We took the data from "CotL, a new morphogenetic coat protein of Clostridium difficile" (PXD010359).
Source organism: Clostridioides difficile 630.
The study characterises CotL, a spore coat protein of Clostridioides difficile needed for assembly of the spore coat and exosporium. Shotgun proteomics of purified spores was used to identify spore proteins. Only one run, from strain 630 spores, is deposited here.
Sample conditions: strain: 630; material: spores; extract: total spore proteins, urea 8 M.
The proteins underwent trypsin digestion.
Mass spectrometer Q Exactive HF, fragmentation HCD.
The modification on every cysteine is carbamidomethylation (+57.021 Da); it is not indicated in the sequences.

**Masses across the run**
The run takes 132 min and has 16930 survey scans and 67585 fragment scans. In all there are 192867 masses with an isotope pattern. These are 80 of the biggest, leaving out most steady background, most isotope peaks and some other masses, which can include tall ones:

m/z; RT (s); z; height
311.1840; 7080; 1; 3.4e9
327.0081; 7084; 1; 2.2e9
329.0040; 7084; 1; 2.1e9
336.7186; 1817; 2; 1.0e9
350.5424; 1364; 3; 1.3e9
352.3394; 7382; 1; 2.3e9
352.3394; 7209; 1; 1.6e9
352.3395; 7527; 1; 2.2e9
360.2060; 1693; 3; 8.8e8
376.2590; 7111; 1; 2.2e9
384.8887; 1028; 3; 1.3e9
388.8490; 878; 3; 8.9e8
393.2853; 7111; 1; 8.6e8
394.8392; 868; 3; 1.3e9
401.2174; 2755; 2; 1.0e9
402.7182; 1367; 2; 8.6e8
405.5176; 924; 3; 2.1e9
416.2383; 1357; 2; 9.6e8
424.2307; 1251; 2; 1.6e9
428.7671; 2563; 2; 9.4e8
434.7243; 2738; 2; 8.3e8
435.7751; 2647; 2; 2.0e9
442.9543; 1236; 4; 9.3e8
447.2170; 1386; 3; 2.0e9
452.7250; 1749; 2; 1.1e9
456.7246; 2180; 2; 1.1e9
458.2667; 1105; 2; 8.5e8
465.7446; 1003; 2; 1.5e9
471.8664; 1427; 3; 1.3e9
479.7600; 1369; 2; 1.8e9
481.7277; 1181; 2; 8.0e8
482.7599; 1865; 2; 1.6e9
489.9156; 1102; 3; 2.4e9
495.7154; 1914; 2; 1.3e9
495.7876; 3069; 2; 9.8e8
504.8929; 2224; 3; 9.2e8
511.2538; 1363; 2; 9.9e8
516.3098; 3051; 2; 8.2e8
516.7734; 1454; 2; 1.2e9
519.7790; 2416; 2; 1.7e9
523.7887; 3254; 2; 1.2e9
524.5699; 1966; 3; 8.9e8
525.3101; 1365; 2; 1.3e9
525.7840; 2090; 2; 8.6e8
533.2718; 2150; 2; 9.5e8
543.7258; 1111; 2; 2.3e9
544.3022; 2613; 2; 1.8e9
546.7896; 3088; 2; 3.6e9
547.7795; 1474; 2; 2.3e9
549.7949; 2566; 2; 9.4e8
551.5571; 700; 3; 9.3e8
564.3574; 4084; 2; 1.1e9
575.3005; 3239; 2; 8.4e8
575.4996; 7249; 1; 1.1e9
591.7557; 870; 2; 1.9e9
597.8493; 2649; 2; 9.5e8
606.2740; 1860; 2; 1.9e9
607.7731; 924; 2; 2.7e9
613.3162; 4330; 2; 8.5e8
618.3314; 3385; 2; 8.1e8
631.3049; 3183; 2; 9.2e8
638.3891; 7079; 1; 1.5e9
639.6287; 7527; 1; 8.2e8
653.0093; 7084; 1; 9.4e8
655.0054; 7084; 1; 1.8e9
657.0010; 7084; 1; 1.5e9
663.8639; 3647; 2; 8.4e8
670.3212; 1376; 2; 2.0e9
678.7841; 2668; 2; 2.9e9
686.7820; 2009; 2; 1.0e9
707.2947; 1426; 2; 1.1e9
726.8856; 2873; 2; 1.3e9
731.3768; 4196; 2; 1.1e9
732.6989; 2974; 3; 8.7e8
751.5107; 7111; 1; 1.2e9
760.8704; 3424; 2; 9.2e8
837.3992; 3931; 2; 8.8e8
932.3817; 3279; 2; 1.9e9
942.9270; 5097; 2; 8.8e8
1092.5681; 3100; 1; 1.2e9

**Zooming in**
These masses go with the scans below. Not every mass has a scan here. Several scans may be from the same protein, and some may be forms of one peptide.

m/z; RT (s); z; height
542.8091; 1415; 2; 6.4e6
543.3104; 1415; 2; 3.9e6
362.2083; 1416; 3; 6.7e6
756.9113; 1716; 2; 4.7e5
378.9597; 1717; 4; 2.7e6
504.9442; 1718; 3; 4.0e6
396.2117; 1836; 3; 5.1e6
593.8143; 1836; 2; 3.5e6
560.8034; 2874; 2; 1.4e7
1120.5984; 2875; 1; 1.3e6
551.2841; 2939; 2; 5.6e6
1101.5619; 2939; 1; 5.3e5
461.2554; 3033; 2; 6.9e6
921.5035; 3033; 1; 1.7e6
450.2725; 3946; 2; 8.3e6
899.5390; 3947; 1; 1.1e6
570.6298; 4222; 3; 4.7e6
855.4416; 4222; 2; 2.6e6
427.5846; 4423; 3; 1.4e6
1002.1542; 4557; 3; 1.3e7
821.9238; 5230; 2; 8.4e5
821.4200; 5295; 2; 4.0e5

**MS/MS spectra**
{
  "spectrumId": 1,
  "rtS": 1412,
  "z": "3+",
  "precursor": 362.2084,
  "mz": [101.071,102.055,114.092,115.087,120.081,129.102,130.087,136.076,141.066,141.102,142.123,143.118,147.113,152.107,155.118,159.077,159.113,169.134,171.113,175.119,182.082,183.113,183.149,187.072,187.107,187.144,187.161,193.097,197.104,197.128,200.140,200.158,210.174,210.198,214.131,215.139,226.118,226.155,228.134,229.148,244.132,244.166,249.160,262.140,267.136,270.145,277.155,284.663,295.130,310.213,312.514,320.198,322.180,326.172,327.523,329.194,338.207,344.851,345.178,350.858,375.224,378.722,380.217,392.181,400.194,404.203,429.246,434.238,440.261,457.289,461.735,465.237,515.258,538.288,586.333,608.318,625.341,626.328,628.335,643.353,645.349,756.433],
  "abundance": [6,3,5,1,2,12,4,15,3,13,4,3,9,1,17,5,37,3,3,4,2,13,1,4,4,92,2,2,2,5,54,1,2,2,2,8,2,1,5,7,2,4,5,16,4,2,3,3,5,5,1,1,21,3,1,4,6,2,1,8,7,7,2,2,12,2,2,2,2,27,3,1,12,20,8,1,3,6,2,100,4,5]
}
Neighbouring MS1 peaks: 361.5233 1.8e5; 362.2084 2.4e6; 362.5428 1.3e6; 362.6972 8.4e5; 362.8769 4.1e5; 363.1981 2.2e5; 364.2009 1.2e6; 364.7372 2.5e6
Fragment ions:
147.11,y1
244.17,y2
457.29,y4
229.15,y4(2+)
586.33,y5
643.35,y6
322.18,y6(2+)
756.43,y7
378.72,y7(2+)
429.25,y8(2+)
228.13,b2
628.34,b6
129.10,y1-H2O
130.09,y1-NH3
226.16,y2-H2O
440.26,y4-NH3
284.66,y5-H2O(2+)
625.34,y6-H2O
626.33,y6-NH3
200.14,a2
400.19,internal-GEGR
102.06,imm. E
Peptide candidates:
  NITIGEGRPK | confident, 99%
Source protein: 3-dehydroquinate dehydratase (aroD, Q186A6)

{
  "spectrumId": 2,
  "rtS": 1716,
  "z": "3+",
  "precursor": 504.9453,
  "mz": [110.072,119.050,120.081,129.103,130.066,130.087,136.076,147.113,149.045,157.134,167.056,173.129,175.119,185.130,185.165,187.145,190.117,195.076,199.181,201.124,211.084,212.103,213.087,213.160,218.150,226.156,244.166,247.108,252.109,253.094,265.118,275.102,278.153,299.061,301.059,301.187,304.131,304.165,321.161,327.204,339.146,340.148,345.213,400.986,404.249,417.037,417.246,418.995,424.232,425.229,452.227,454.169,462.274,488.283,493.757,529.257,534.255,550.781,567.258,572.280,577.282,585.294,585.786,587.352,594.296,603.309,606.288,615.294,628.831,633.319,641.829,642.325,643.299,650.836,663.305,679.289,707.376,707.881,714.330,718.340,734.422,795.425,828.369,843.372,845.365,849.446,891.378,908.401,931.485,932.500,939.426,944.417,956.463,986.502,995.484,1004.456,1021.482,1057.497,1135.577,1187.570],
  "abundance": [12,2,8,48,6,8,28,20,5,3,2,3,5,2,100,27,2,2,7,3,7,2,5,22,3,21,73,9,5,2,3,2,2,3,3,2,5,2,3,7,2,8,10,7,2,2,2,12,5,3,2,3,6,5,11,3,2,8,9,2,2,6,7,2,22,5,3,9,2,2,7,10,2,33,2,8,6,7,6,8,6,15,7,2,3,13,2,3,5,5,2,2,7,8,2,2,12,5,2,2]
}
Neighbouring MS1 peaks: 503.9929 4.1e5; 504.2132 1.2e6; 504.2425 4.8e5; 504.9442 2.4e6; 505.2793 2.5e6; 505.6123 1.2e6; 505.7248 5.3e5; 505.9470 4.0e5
Fragment ions:
147.11,y1
244.17,y2
345.21,y3
587.35,y5
734.42,y6
849.45,y7
425.23,y7(2+)
986.50,y8
493.76,y8(2+)
550.78,y9(2+)
594.30,y10(2+)
650.84,y11(2+)
707.38,y12(2+)
213.16,b2
129.10,y1-H2O
130.09,y1-NH3
226.16,y2-H2O
327.20,y3-H2O
585.29,y10-H2O(2+)
585.79,y10-NH3(2+)
641.83,y11-H2O(2+)
642.33,y11-NH3(2+)
185.17,a2
173.13,internal-IS-CO
201.12,internal-IS
252.11,internal-NH
253.09,internal-HD
452.23,internal-ISNH
454.17,internal-SNHD
110.07,imm. H
120.08,imm. F
707.88,y12(2+)+i
Peptide candidates:
  VIISNHDFNKTPK | confident, 99%
Source protein: 3-dehydroquinate dehydratase (aroD, Q186A6)

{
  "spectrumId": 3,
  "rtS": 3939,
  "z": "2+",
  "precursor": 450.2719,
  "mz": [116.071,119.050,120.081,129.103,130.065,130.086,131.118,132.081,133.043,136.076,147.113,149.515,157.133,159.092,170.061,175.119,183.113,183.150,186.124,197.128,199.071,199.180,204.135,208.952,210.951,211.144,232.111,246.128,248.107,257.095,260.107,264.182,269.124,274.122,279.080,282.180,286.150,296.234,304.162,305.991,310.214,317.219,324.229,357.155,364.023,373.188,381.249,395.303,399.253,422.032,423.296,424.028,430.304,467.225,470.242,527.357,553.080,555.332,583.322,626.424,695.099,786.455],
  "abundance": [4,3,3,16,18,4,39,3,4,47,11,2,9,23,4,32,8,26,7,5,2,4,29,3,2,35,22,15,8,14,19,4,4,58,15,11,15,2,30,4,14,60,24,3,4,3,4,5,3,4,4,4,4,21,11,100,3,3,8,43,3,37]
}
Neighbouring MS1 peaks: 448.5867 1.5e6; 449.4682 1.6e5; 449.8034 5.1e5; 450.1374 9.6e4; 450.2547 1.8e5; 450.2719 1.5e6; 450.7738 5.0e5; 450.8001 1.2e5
Fragment ions:
147.11,y1
204.14,y2
317.22,y3
430.30,y4
527.36,y5
264.18,y5(2+)
626.42,y6
786.46,y7
274.12,b2
373.19,b3
470.24,b4
583.32,b5
129.10,y1-H2O
130.09,y1-NH3
186.12,y2-H2O
246.13,a2
555.33,a5
183.15,internal-PI-CO
197.13,internal-VP
211.14,internal-PI
232.11,internal-CV-CO
260.11,internal-CV
310.21,internal-VPI
324.23,internal-PII
381.25,internal-PIIG
423.30,internal-VPII
133.04,imm. C(cam)
Peptide candidates:
  ICVPIIGK | confident, 99%
Source protein: 3-dehydroquinate dehydratase (aroD, Q186A6)

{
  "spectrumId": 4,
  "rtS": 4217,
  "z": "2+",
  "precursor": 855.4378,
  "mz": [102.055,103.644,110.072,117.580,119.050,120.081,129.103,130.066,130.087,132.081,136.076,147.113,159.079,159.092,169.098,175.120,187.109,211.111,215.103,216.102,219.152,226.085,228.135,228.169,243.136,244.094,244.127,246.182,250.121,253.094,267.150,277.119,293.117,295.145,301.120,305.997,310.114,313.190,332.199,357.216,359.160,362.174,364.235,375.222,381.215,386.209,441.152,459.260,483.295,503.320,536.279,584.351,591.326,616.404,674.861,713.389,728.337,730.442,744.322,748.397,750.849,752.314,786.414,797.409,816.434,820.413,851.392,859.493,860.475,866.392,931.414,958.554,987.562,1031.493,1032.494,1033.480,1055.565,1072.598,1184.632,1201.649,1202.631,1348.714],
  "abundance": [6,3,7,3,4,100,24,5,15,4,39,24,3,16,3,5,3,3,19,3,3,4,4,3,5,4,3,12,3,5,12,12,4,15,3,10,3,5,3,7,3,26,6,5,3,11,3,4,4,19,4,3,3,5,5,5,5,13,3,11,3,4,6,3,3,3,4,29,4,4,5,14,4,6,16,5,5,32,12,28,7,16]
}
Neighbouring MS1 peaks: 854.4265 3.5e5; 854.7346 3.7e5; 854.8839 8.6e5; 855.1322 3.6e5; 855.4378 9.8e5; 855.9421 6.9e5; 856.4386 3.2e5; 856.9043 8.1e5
Fragment ions:
147.11,y1
246.18,y2
375.22,y3
503.32,y4
616.40,y5
730.44,y6
859.49,y7
958.55,y8
1072.60,y9
1201.65,y10
1348.71,y11
674.86,y11(2+)
748.40,y12(2+)
215.10,b2
362.17,b3
752.31,b6
851.39,b7
129.10,y1-H2O
130.09,y1-NH3
228.17,y2-H2O
357.22,y3-H2O
1055.57,y9-NH3
1184.63,y10-NH3
797.41,y13-NH3(2+)
187.11,a2
226.09,internal-EN-H2O
228.14,internal-NI
244.09,internal-EN
267.15,internal-FF-CO
277.12,internal-FE
295.15,internal-FF
102.06,imm. E
120.08,imm. F
Peptide candidates:
  VDFFENVENIKEVK | confident, 99%
Source protein: 3-dehydroquinate dehydratase (aroD, Q186A6)

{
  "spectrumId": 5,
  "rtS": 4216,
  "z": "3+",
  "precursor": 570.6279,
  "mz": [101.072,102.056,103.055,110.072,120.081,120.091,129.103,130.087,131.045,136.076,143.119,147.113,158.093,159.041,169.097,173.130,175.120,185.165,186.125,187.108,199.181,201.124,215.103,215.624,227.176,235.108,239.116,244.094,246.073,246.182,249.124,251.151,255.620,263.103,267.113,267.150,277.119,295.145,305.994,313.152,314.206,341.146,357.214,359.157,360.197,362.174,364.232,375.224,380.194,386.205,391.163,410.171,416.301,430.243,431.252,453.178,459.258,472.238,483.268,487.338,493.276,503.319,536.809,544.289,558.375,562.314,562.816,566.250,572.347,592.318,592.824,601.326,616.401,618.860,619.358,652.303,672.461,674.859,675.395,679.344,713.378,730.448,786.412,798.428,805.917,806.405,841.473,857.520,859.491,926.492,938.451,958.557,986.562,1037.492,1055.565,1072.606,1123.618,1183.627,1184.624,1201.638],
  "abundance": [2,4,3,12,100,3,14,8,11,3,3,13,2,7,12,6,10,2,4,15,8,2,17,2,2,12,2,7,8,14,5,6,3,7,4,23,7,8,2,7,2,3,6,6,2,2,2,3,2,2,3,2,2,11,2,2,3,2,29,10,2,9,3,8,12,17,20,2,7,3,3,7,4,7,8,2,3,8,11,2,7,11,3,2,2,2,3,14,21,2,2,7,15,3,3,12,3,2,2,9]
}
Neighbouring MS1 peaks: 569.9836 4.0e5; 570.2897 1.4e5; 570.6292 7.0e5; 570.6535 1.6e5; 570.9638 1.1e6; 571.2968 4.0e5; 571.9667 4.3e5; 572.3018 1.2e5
Same neutral mass as scan 4, in a different charge state and at about the same time. Recurring here: scan 4's y4, y5, y6, y7, y8, y9, y10 and y11(2+).
Fragment ions:
147.11,y1
246.18,y2
375.22,y3
503.32,y4
616.40,y5
730.45,y6
859.49,y7
430.24,y7(2+)
958.56,y8
1072.61,y9
536.81,y9(2+)
1201.64,y10
601.33,y10(2+)
674.86,y11(2+)
805.92,y13(2+)
215.10,b2
362.17,b3
129.10,y1-H2O
130.09,y1-NH3
357.21,y3-H2O
841.47,y7-H2O
1055.57,y9-NH3
1183.63,y10-H2O
1184.62,y10-NH3
592.32,y10-H2O(2+)
187.11,a2
391.16,internal-FEN
410.17,internal-DFF
102.06,imm. E
120.08,imm. F
592.82,y10-H2O(2+)+i
Peptide candidates:
  VDFFENVENIKEVK | confident, 99%
Source protein: 3-dehydroquinate dehydratase (aroD, Q186A6)

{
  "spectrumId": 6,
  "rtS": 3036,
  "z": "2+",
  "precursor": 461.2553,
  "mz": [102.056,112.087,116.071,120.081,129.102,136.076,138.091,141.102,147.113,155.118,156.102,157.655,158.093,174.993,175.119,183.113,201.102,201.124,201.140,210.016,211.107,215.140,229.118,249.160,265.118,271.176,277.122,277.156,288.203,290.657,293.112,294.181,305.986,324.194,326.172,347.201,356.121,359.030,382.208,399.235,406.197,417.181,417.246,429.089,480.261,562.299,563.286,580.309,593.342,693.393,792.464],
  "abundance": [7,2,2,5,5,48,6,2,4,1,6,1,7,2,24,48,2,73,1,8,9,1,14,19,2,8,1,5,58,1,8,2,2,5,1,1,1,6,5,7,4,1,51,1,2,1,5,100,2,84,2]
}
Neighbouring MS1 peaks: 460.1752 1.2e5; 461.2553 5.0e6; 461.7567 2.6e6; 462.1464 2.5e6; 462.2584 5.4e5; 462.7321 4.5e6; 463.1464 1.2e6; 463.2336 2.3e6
Fragment ions:
175.12,y1
288.20,y2
417.25,y3
580.31,y4
290.66,y4(2+)
693.39,y5
347.20,y5(2+)
792.46,y6
229.12,b2
158.09,y1-NH3
271.18,y2-NH3
399.24,y3-H2O
562.30,y4-H2O
563.29,y4-NH3
211.11,b2-H2O
324.19,b3-H2O
102.06,a1
201.12,a2
249.16,internal-LY-CO
265.12,internal-YE-CO
277.16,internal-LY
293.11,internal-YE
406.20,internal-LYE
112.09,imm. R-NH3
136.08,imm. Y
Peptide candidates:
  EVLYELR | confident, 99%
Source protein: 3-dehydroquinate dehydratase (aroD, Q186A6)

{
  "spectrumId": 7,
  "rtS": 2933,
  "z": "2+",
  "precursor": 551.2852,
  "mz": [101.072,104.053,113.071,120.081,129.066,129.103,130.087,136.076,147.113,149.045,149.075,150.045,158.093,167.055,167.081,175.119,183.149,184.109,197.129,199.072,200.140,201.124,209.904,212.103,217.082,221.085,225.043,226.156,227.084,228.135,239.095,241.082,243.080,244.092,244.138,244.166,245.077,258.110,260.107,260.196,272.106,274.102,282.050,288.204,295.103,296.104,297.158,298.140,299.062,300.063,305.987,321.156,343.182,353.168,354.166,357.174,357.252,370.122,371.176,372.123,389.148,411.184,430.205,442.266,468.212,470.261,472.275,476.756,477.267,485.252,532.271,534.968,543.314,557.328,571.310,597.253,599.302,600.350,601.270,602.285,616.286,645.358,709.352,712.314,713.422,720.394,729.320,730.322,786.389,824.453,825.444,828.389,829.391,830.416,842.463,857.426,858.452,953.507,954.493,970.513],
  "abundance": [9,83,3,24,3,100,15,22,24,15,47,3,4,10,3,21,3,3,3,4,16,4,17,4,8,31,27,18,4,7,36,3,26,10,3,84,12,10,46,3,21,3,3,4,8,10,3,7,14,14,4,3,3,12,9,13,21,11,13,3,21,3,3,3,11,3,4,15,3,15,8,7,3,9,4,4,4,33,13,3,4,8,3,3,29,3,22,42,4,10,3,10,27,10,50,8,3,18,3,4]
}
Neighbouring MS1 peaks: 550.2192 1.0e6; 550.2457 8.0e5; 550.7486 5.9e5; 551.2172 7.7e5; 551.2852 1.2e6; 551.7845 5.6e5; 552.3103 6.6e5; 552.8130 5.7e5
Fragment ions:
147.11,y1
244.17,y2
357.25,y3
472.28,y4
543.31,y5
713.42,y7
842.46,y8
970.51,y9
260.11,b2
389.15,b3
129.10,y1-H2O
130.09,y1-NH3
226.16,y2-H2O
824.45,y8-H2O
825.44,y8-NH3
953.51,y9-NH3
476.76,y9-H2O(2+)
243.08,b2-NH3
372.12,b3-NH3
244.09,internal-GAD
101.07,imm. Q
104.05,imm. M
Peptide candidates:
  MQELGADLPK | confident, 99%
Source protein: 3-dehydroquinate dehydratase (aroD, Q186A6)

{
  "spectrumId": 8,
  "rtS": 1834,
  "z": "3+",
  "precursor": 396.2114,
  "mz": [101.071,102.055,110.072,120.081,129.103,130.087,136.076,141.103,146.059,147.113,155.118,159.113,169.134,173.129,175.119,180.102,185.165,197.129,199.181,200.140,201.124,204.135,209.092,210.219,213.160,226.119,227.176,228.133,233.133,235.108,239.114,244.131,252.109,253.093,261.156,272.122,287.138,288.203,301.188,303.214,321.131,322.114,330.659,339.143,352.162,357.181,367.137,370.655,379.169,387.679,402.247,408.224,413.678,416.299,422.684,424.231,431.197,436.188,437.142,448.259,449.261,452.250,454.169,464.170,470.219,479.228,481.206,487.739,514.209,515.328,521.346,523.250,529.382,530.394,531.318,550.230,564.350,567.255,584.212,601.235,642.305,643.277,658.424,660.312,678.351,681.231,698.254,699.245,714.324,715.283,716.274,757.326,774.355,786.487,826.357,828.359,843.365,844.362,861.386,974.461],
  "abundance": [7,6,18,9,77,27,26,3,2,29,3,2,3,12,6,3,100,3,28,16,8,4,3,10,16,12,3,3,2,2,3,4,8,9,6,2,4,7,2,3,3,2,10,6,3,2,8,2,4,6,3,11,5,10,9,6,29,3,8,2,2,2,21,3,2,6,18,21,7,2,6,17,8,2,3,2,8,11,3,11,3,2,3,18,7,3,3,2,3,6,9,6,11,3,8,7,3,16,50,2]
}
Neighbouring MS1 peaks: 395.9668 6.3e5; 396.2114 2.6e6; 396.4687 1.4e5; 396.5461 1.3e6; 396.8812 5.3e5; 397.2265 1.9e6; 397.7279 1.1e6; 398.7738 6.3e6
Against scan 2, this peptide measures about 326.20 Da lighter. Recurring here: scan 2's b2 and y1. Moved by the same mass, divided by the ion's charge: that scan's y5 to 261.16 (y2 here), y6 to 408.22 (y3 here), y7 to 523.25 (y4 here), y8 to 660.31 (y5 here), y8(2+) to 330.66 (y5(2+) here).
Fragment ions:
147.11,y1
261.16,y2
408.22,y3
523.25,y4
660.31,y5
330.66,y5(2+)
774.36,y6
387.68,y6(2+)
861.39,y7
431.20,y7(2+)
487.74,y8(2+)
213.16,b2
129.10,y1-H2O
130.09,y1-NH3
244.13,y2-NH3
642.31,y5-H2O
757.33,y6-NH3
379.17,y6-NH3(2+)
844.36,y7-NH3
422.68,y7-NH3(2+)
479.23,y8-NH3(2+)
185.17,a2
173.13,internal-IS-CO
199.18,internal-II-CO
201.12,internal-IS
227.18,internal-II
252.11,internal-NH
253.09,internal-HD
321.13,internal-SNH-H2O
339.14,internal-SNH
367.14,internal-NHD
454.17,internal-SNHD
110.07,imm. H
120.08,imm. F
Peptide candidates:
  VIISNHDFNK | confident, 99%
Source protein: 3-dehydroquinate dehydratase (aroD, Q186A6)

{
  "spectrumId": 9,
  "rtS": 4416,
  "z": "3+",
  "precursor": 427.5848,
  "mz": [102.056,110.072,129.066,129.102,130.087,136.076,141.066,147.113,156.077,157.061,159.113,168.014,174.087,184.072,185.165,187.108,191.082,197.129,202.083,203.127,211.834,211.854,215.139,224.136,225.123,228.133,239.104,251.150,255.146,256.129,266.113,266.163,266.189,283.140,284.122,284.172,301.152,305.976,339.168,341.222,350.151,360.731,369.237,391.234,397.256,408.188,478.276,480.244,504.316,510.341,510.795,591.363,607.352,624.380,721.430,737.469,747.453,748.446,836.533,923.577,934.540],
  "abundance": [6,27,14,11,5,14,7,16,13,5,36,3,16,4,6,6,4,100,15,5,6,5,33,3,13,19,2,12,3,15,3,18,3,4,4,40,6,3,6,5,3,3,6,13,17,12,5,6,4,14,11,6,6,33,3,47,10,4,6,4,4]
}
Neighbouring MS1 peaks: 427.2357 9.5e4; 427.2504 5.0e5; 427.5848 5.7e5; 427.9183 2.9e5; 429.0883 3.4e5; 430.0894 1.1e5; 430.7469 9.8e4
Fragment ions:
147.11,y1
284.17,y2
397.26,y3
510.34,y4
624.38,y5
737.47,y6
369.24,y6(2+)
836.53,y7
923.58,y8
129.10,y1-H2O
130.09,y1-NH3
266.16,y2-H2O
607.35,y5-NH3
510.80,y9-NH3(2+)
225.12,b2-H2O
339.17,b3-H2O
102.06,a1
215.14,a2
283.14,internal-NSV-H2O
301.15,internal-NSV
478.28,internal-NLLH
110.07,imm. H
Peptide candidates:
  ELNSVLNLLHK picked at isotope +1 | confident, 99%
Source protein: 3-dehydroquinate dehydratase (aroD, Q186A6)

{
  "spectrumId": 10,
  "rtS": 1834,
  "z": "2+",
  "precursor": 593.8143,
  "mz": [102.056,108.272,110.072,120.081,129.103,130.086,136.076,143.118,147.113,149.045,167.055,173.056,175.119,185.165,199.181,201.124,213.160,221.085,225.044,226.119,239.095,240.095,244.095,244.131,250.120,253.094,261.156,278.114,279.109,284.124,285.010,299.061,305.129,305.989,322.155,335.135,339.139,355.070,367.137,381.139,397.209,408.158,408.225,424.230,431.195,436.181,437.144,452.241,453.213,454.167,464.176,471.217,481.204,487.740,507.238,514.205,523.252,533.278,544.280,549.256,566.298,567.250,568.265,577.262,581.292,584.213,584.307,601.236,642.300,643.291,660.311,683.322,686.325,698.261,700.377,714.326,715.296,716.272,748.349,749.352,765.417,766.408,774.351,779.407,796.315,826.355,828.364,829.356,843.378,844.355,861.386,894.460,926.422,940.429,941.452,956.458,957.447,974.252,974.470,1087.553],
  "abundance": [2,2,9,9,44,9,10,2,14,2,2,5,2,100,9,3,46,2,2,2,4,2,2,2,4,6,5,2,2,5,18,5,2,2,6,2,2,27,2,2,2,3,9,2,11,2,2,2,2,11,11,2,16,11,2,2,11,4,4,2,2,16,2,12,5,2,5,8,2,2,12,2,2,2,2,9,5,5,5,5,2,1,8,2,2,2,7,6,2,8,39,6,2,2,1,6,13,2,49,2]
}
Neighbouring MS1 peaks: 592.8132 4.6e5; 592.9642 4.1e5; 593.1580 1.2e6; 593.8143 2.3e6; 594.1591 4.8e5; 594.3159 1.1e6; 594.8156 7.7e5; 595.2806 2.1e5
The same neutral mass as scan 8, in a different charge state and at about the same time. Recurring here: scan 8's y2, y3, y4, y5, y6, y7, y7(2+) and y8(2+).
Fragment ions:
147.11,y1
261.16,y2
408.23,y3
523.25,y4
660.31,y5
774.35,y6
861.39,y7
431.20,y7(2+)
974.47,y8
487.74,y8(2+)
1087.55,y9
544.28,y9(2+)
213.16,b2
779.41,b7
129.10,y1-H2O
130.09,y1-NH3
244.13,y2-NH3
642.30,y5-H2O
643.29,y5-NH3
843.38,y7-H2O
844.36,y7-NH3
956.46,y8-H2O
957.45,y8-NH3
185.17,a2
201.12,internal-IS
253.09,internal-HD
339.14,internal-SNH
367.14,internal-NHD
454.17,internal-SNHD
514.21,internal-NHDF
110.07,imm. H
120.08,imm. F
Peptide candidates:
  VIISNHDFNK | confident, 99%
Source protein: 3-dehydroquinate dehydratase (aroD, Q186A6)

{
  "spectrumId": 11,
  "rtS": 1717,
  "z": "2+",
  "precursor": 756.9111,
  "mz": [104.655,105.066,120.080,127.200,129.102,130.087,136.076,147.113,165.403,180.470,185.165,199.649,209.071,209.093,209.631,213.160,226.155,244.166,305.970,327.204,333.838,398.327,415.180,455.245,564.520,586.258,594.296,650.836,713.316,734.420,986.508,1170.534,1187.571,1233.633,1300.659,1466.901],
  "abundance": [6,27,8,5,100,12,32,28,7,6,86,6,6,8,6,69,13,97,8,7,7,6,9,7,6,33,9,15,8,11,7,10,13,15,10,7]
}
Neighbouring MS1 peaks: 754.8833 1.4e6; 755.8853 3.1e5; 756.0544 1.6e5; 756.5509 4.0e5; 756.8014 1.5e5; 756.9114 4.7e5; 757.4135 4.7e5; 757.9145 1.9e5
Same neutral mass as scan 2, at another charge and at about the same time. The peaks in common include that scan's b2, y1, y2, y6, y8, y10(2+) and y11(2+).
Fragment ions:
147.11,y1
244.17,y2
734.42,y6
986.51,y8
1187.57,y10
594.30,y10(2+)
1300.66,y11
650.84,y11(2+)
213.16,b2
129.10,y1-H2O
130.09,y1-NH3
226.16,y2-H2O
327.20,y3-H2O
185.17,a2
120.08,imm. F
Peptide candidates:
  VIISNHDFNKTPK | confident, 99%
Source protein: 3-dehydroquinate dehydratase (aroD, Q186A6)

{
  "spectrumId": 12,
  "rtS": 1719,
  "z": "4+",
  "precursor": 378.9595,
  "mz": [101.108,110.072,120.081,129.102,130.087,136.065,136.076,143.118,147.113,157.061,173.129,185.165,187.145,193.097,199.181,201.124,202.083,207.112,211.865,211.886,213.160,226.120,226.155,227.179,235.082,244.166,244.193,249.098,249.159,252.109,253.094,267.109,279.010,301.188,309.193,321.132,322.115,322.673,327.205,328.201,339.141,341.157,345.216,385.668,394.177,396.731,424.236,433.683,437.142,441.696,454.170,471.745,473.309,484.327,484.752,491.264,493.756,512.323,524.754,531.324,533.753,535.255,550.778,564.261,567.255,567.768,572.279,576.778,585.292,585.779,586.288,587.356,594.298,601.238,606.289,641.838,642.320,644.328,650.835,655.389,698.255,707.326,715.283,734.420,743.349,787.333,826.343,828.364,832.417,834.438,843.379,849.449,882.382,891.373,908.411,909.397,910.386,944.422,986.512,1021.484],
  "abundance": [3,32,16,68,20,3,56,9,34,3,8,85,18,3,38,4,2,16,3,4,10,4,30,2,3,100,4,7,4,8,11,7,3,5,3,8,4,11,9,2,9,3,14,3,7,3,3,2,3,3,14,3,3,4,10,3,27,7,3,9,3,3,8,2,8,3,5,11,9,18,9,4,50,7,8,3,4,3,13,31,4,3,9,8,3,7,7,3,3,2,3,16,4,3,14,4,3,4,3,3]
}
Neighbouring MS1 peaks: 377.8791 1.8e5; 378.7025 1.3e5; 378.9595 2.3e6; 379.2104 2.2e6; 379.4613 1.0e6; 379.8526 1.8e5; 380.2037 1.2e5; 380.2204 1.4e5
The same neutral mass as scan 11, at another charge and at about the same time. Shared peaks include that scan's b2, y1, y2, y6, y8, y10(2+) and y11(2+).
Fragment ions:
147.11,y1
244.17,y2
345.22,y3
473.31,y4
587.36,y5
734.42,y6
849.45,y7
986.51,y8
493.76,y8(2+)
550.78,y9(2+)
594.30,y10(2+)
650.84,y11(2+)
213.16,b2
129.10,y1-H2O
130.09,y1-NH3
226.16,y2-H2O
327.21,y3-H2O
832.42,y7-NH3
484.75,y8-H2O(2+)
585.29,y10-H2O(2+)
585.78,y10-NH3(2+)
641.84,y11-H2O(2+)
642.32,y11-NH3(2+)
185.17,a2
173.13,internal-IS-CO
201.12,internal-IS
202.08,internal-SN
252.11,internal-NH
253.09,internal-HD
321.13,internal-SNH-H2O
339.14,internal-SNH
454.17,internal-SNHD
491.26,internal-FNKT
101.11,imm. K
110.07,imm. H
120.08,imm. F
Peptide candidates:
  VIISNHDFNKTPK | confident, 99%
Source protein: 3-dehydroquinate dehydratase (aroD, Q186A6)

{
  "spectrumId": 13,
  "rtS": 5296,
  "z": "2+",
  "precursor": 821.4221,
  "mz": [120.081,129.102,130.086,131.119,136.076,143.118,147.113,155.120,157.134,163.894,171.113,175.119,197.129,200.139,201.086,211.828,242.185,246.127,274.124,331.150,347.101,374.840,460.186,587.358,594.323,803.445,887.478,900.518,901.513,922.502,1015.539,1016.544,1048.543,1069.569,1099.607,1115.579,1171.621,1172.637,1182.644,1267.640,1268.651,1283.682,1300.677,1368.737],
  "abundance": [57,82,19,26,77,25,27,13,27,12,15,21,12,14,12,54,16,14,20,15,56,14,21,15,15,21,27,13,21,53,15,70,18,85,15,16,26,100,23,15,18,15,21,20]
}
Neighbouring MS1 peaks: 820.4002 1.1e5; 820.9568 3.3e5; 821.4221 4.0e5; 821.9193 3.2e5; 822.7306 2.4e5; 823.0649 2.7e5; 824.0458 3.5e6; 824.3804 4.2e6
Fragment ions:
147.11,y1
594.32,y6
922.50,y10
1069.57,y11
1182.64,y12
1368.74,y14
274.12,b2
331.15,b3
460.19,b4
129.10,y1-H2O
130.09,y1-NH3
200.14,y2-H2O
246.13,a2
347.10,internal-CGE
120.08,imm. F
Peptide candidates:
  LCGEIFGSALTFGAAK | fairly confident, 90%
Source protein: 3-dehydroquinate dehydratase (aroD, Q186A6)

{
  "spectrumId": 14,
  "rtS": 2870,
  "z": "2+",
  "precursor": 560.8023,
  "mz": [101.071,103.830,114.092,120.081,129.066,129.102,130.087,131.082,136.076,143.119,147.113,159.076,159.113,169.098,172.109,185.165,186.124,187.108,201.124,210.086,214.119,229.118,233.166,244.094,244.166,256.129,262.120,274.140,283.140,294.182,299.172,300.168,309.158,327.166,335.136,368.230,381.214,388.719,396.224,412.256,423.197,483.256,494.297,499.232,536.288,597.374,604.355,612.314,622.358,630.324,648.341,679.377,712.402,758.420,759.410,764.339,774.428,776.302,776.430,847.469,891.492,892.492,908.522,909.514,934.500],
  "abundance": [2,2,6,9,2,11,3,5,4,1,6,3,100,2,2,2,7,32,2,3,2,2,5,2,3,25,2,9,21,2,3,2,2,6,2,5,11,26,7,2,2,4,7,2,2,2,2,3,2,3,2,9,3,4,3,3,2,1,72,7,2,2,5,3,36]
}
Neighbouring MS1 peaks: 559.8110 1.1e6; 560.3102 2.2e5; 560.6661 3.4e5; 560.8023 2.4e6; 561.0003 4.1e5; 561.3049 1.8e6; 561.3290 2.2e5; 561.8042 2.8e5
Fragment ions:
147.11,y1
294.18,y2
381.21,y3
494.30,y4
622.36,y5
679.38,y6
776.43,y7
388.72,y7(2+)
847.47,y8
934.50,y9
187.11,b2
274.14,b3
129.10,y1-H2O
130.09,y1-NH3
758.42,y7-H2O
759.41,y7-NH3
169.10,b2-H2O
256.13,b3-H2O
327.17,b4-H2O
159.11,a2
131.08,internal-SA-CO
159.08,internal-SA
201.12,internal-IS
283.14,internal-PGQ
299.17,internal-GQI
396.22,internal-PGQI
483.26,internal-PGQIS
630.32,internal-PGQISF
101.07,imm. Q
120.08,imm. F
Peptide candidates:
  SVSAPGQISFK | confident, 99%
Source protein: 3-dehydroquinate dehydratase (aroD, Q186A6)

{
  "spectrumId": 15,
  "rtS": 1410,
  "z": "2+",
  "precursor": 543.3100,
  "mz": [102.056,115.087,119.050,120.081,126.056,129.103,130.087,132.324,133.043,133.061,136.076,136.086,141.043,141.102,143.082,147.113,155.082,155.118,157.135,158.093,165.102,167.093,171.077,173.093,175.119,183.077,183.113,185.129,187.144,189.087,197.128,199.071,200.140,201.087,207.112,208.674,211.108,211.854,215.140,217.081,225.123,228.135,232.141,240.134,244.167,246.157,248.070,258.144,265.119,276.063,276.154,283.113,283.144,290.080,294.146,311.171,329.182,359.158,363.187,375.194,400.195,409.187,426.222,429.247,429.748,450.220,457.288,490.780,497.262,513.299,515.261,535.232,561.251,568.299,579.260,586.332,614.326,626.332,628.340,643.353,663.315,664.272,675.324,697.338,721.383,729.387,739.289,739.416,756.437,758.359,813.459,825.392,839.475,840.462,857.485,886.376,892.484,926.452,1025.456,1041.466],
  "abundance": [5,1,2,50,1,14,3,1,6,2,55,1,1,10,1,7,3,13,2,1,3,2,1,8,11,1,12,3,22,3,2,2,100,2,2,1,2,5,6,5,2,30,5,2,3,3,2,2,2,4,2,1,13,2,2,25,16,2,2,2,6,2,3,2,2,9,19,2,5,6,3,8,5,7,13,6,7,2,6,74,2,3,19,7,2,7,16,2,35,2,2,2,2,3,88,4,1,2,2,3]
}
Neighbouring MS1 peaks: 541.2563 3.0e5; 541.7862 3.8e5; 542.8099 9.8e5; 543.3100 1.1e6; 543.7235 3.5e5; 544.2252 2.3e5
Fragment ions:
147.11,y1
244.17,y2
457.29,y4
586.33,y5
643.35,y6
756.44,y7
857.49,y8
429.25,y8(2+)
228.14,b2
329.18,b3
129.10,y1-H2O
130.09,y1-NH3
626.33,y6-NH3
739.42,y7-NH3
839.48,y8-H2O
840.46,y8-NH3
211.11,b2-NH3
311.17,b3-H2O
200.14,a2
187.14,internal-IT-CO
197.13,internal-IT-H2O
215.14,internal-IT
400.20,internal-GEGR
102.06,imm. E
429.75,y8(2+)+i
Peptide candidates:
  NITIGEGRPK picked at isotope +1 | confident, 99%
Source protein: 3-dehydroquinate dehydratase (aroD, Q186A6)

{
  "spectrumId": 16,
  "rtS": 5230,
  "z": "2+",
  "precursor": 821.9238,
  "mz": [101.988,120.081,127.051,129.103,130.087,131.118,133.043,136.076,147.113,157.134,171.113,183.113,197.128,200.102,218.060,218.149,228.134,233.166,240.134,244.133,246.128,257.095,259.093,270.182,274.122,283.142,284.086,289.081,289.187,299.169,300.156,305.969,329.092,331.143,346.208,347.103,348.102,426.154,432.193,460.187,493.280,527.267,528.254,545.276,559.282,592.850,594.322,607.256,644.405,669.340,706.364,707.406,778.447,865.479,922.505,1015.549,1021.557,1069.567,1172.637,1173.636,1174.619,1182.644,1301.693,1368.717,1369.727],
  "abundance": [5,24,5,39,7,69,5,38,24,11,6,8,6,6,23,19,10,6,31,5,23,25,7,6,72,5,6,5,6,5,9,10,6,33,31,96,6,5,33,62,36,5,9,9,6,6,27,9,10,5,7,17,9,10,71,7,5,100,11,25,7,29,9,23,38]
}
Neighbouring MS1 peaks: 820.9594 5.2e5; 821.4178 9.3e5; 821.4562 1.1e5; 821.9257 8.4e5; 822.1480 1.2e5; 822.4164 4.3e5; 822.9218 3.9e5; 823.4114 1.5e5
Fragment ions:
147.11,y1
218.15,y2
289.19,y3
346.21,y4
493.28,y5
594.32,y6
707.41,y7
778.45,y8
865.48,y9
922.51,y10
1069.57,y11
1182.64,y12
1368.72,y14
274.12,b2
331.14,b3
460.19,b4
129.10,y1-H2O
130.09,y1-NH3
246.13,a2
432.19,a4
200.10,internal-GAA
218.06,internal-CG
300.16,internal-GEI
329.09,internal-CGE-H2O
347.10,internal-CGE
120.08,imm. F
133.04,imm. C(cam)
1369.73,y14+i
Peptide candidates:
  LCGEIFGSALTFGAAK picked at isotope +1 | confident, 99%
Source protein: 3-dehydroquinate dehydratase (aroD, Q186A6)

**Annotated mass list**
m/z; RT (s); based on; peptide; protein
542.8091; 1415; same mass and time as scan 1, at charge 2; NITIGEGRPK; aroD
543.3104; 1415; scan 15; NITIGEGRPK picked at isotope +1; aroD
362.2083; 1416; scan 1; NITIGEGRPK; aroD
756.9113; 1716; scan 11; VIISNHDFNKTPK; aroD
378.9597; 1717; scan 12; VIISNHDFNKTPK; aroD
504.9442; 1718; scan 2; VIISNHDFNKTPK; aroD
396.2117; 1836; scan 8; VIISNHDFNK; aroD
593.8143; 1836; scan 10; VIISNHDFNK; aroD
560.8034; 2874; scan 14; SVSAPGQISFK; aroD
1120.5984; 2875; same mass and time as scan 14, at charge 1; SVSAPGQISFK; aroD
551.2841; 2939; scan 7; MQELGADLPK; aroD
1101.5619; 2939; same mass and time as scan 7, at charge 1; MQELGADLPK; aroD
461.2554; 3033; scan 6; EVLYELR; aroD
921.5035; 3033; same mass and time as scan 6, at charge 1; EVLYELR; aroD
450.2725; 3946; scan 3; ICVPIIGK; aroD
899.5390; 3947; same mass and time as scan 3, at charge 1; ICVPIIGK; aroD
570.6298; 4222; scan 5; VDFFENVENIKEVK; aroD
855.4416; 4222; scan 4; VDFFENVENIKEVK; aroD
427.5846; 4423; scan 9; ELNSVLNLLHK picked at isotope +1; aroD
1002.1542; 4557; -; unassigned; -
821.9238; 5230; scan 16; LCGEIFGSALTFGAAK picked at isotope +1; aroD
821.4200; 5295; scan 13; LCGEIFGSALTFGAAK; aroD

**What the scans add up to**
- Scans 1, 2, 3, 4, 5, 6, 7, 8, 9, 10, 11, 12, 13, 14, 15 and 16: 10 peptides of 3-dehydroquinate dehydratase (aroD, Q186A6). These scans cover residues 9-26, 50-70, 139-151, 162-171 and 215-252 of its 255 residues.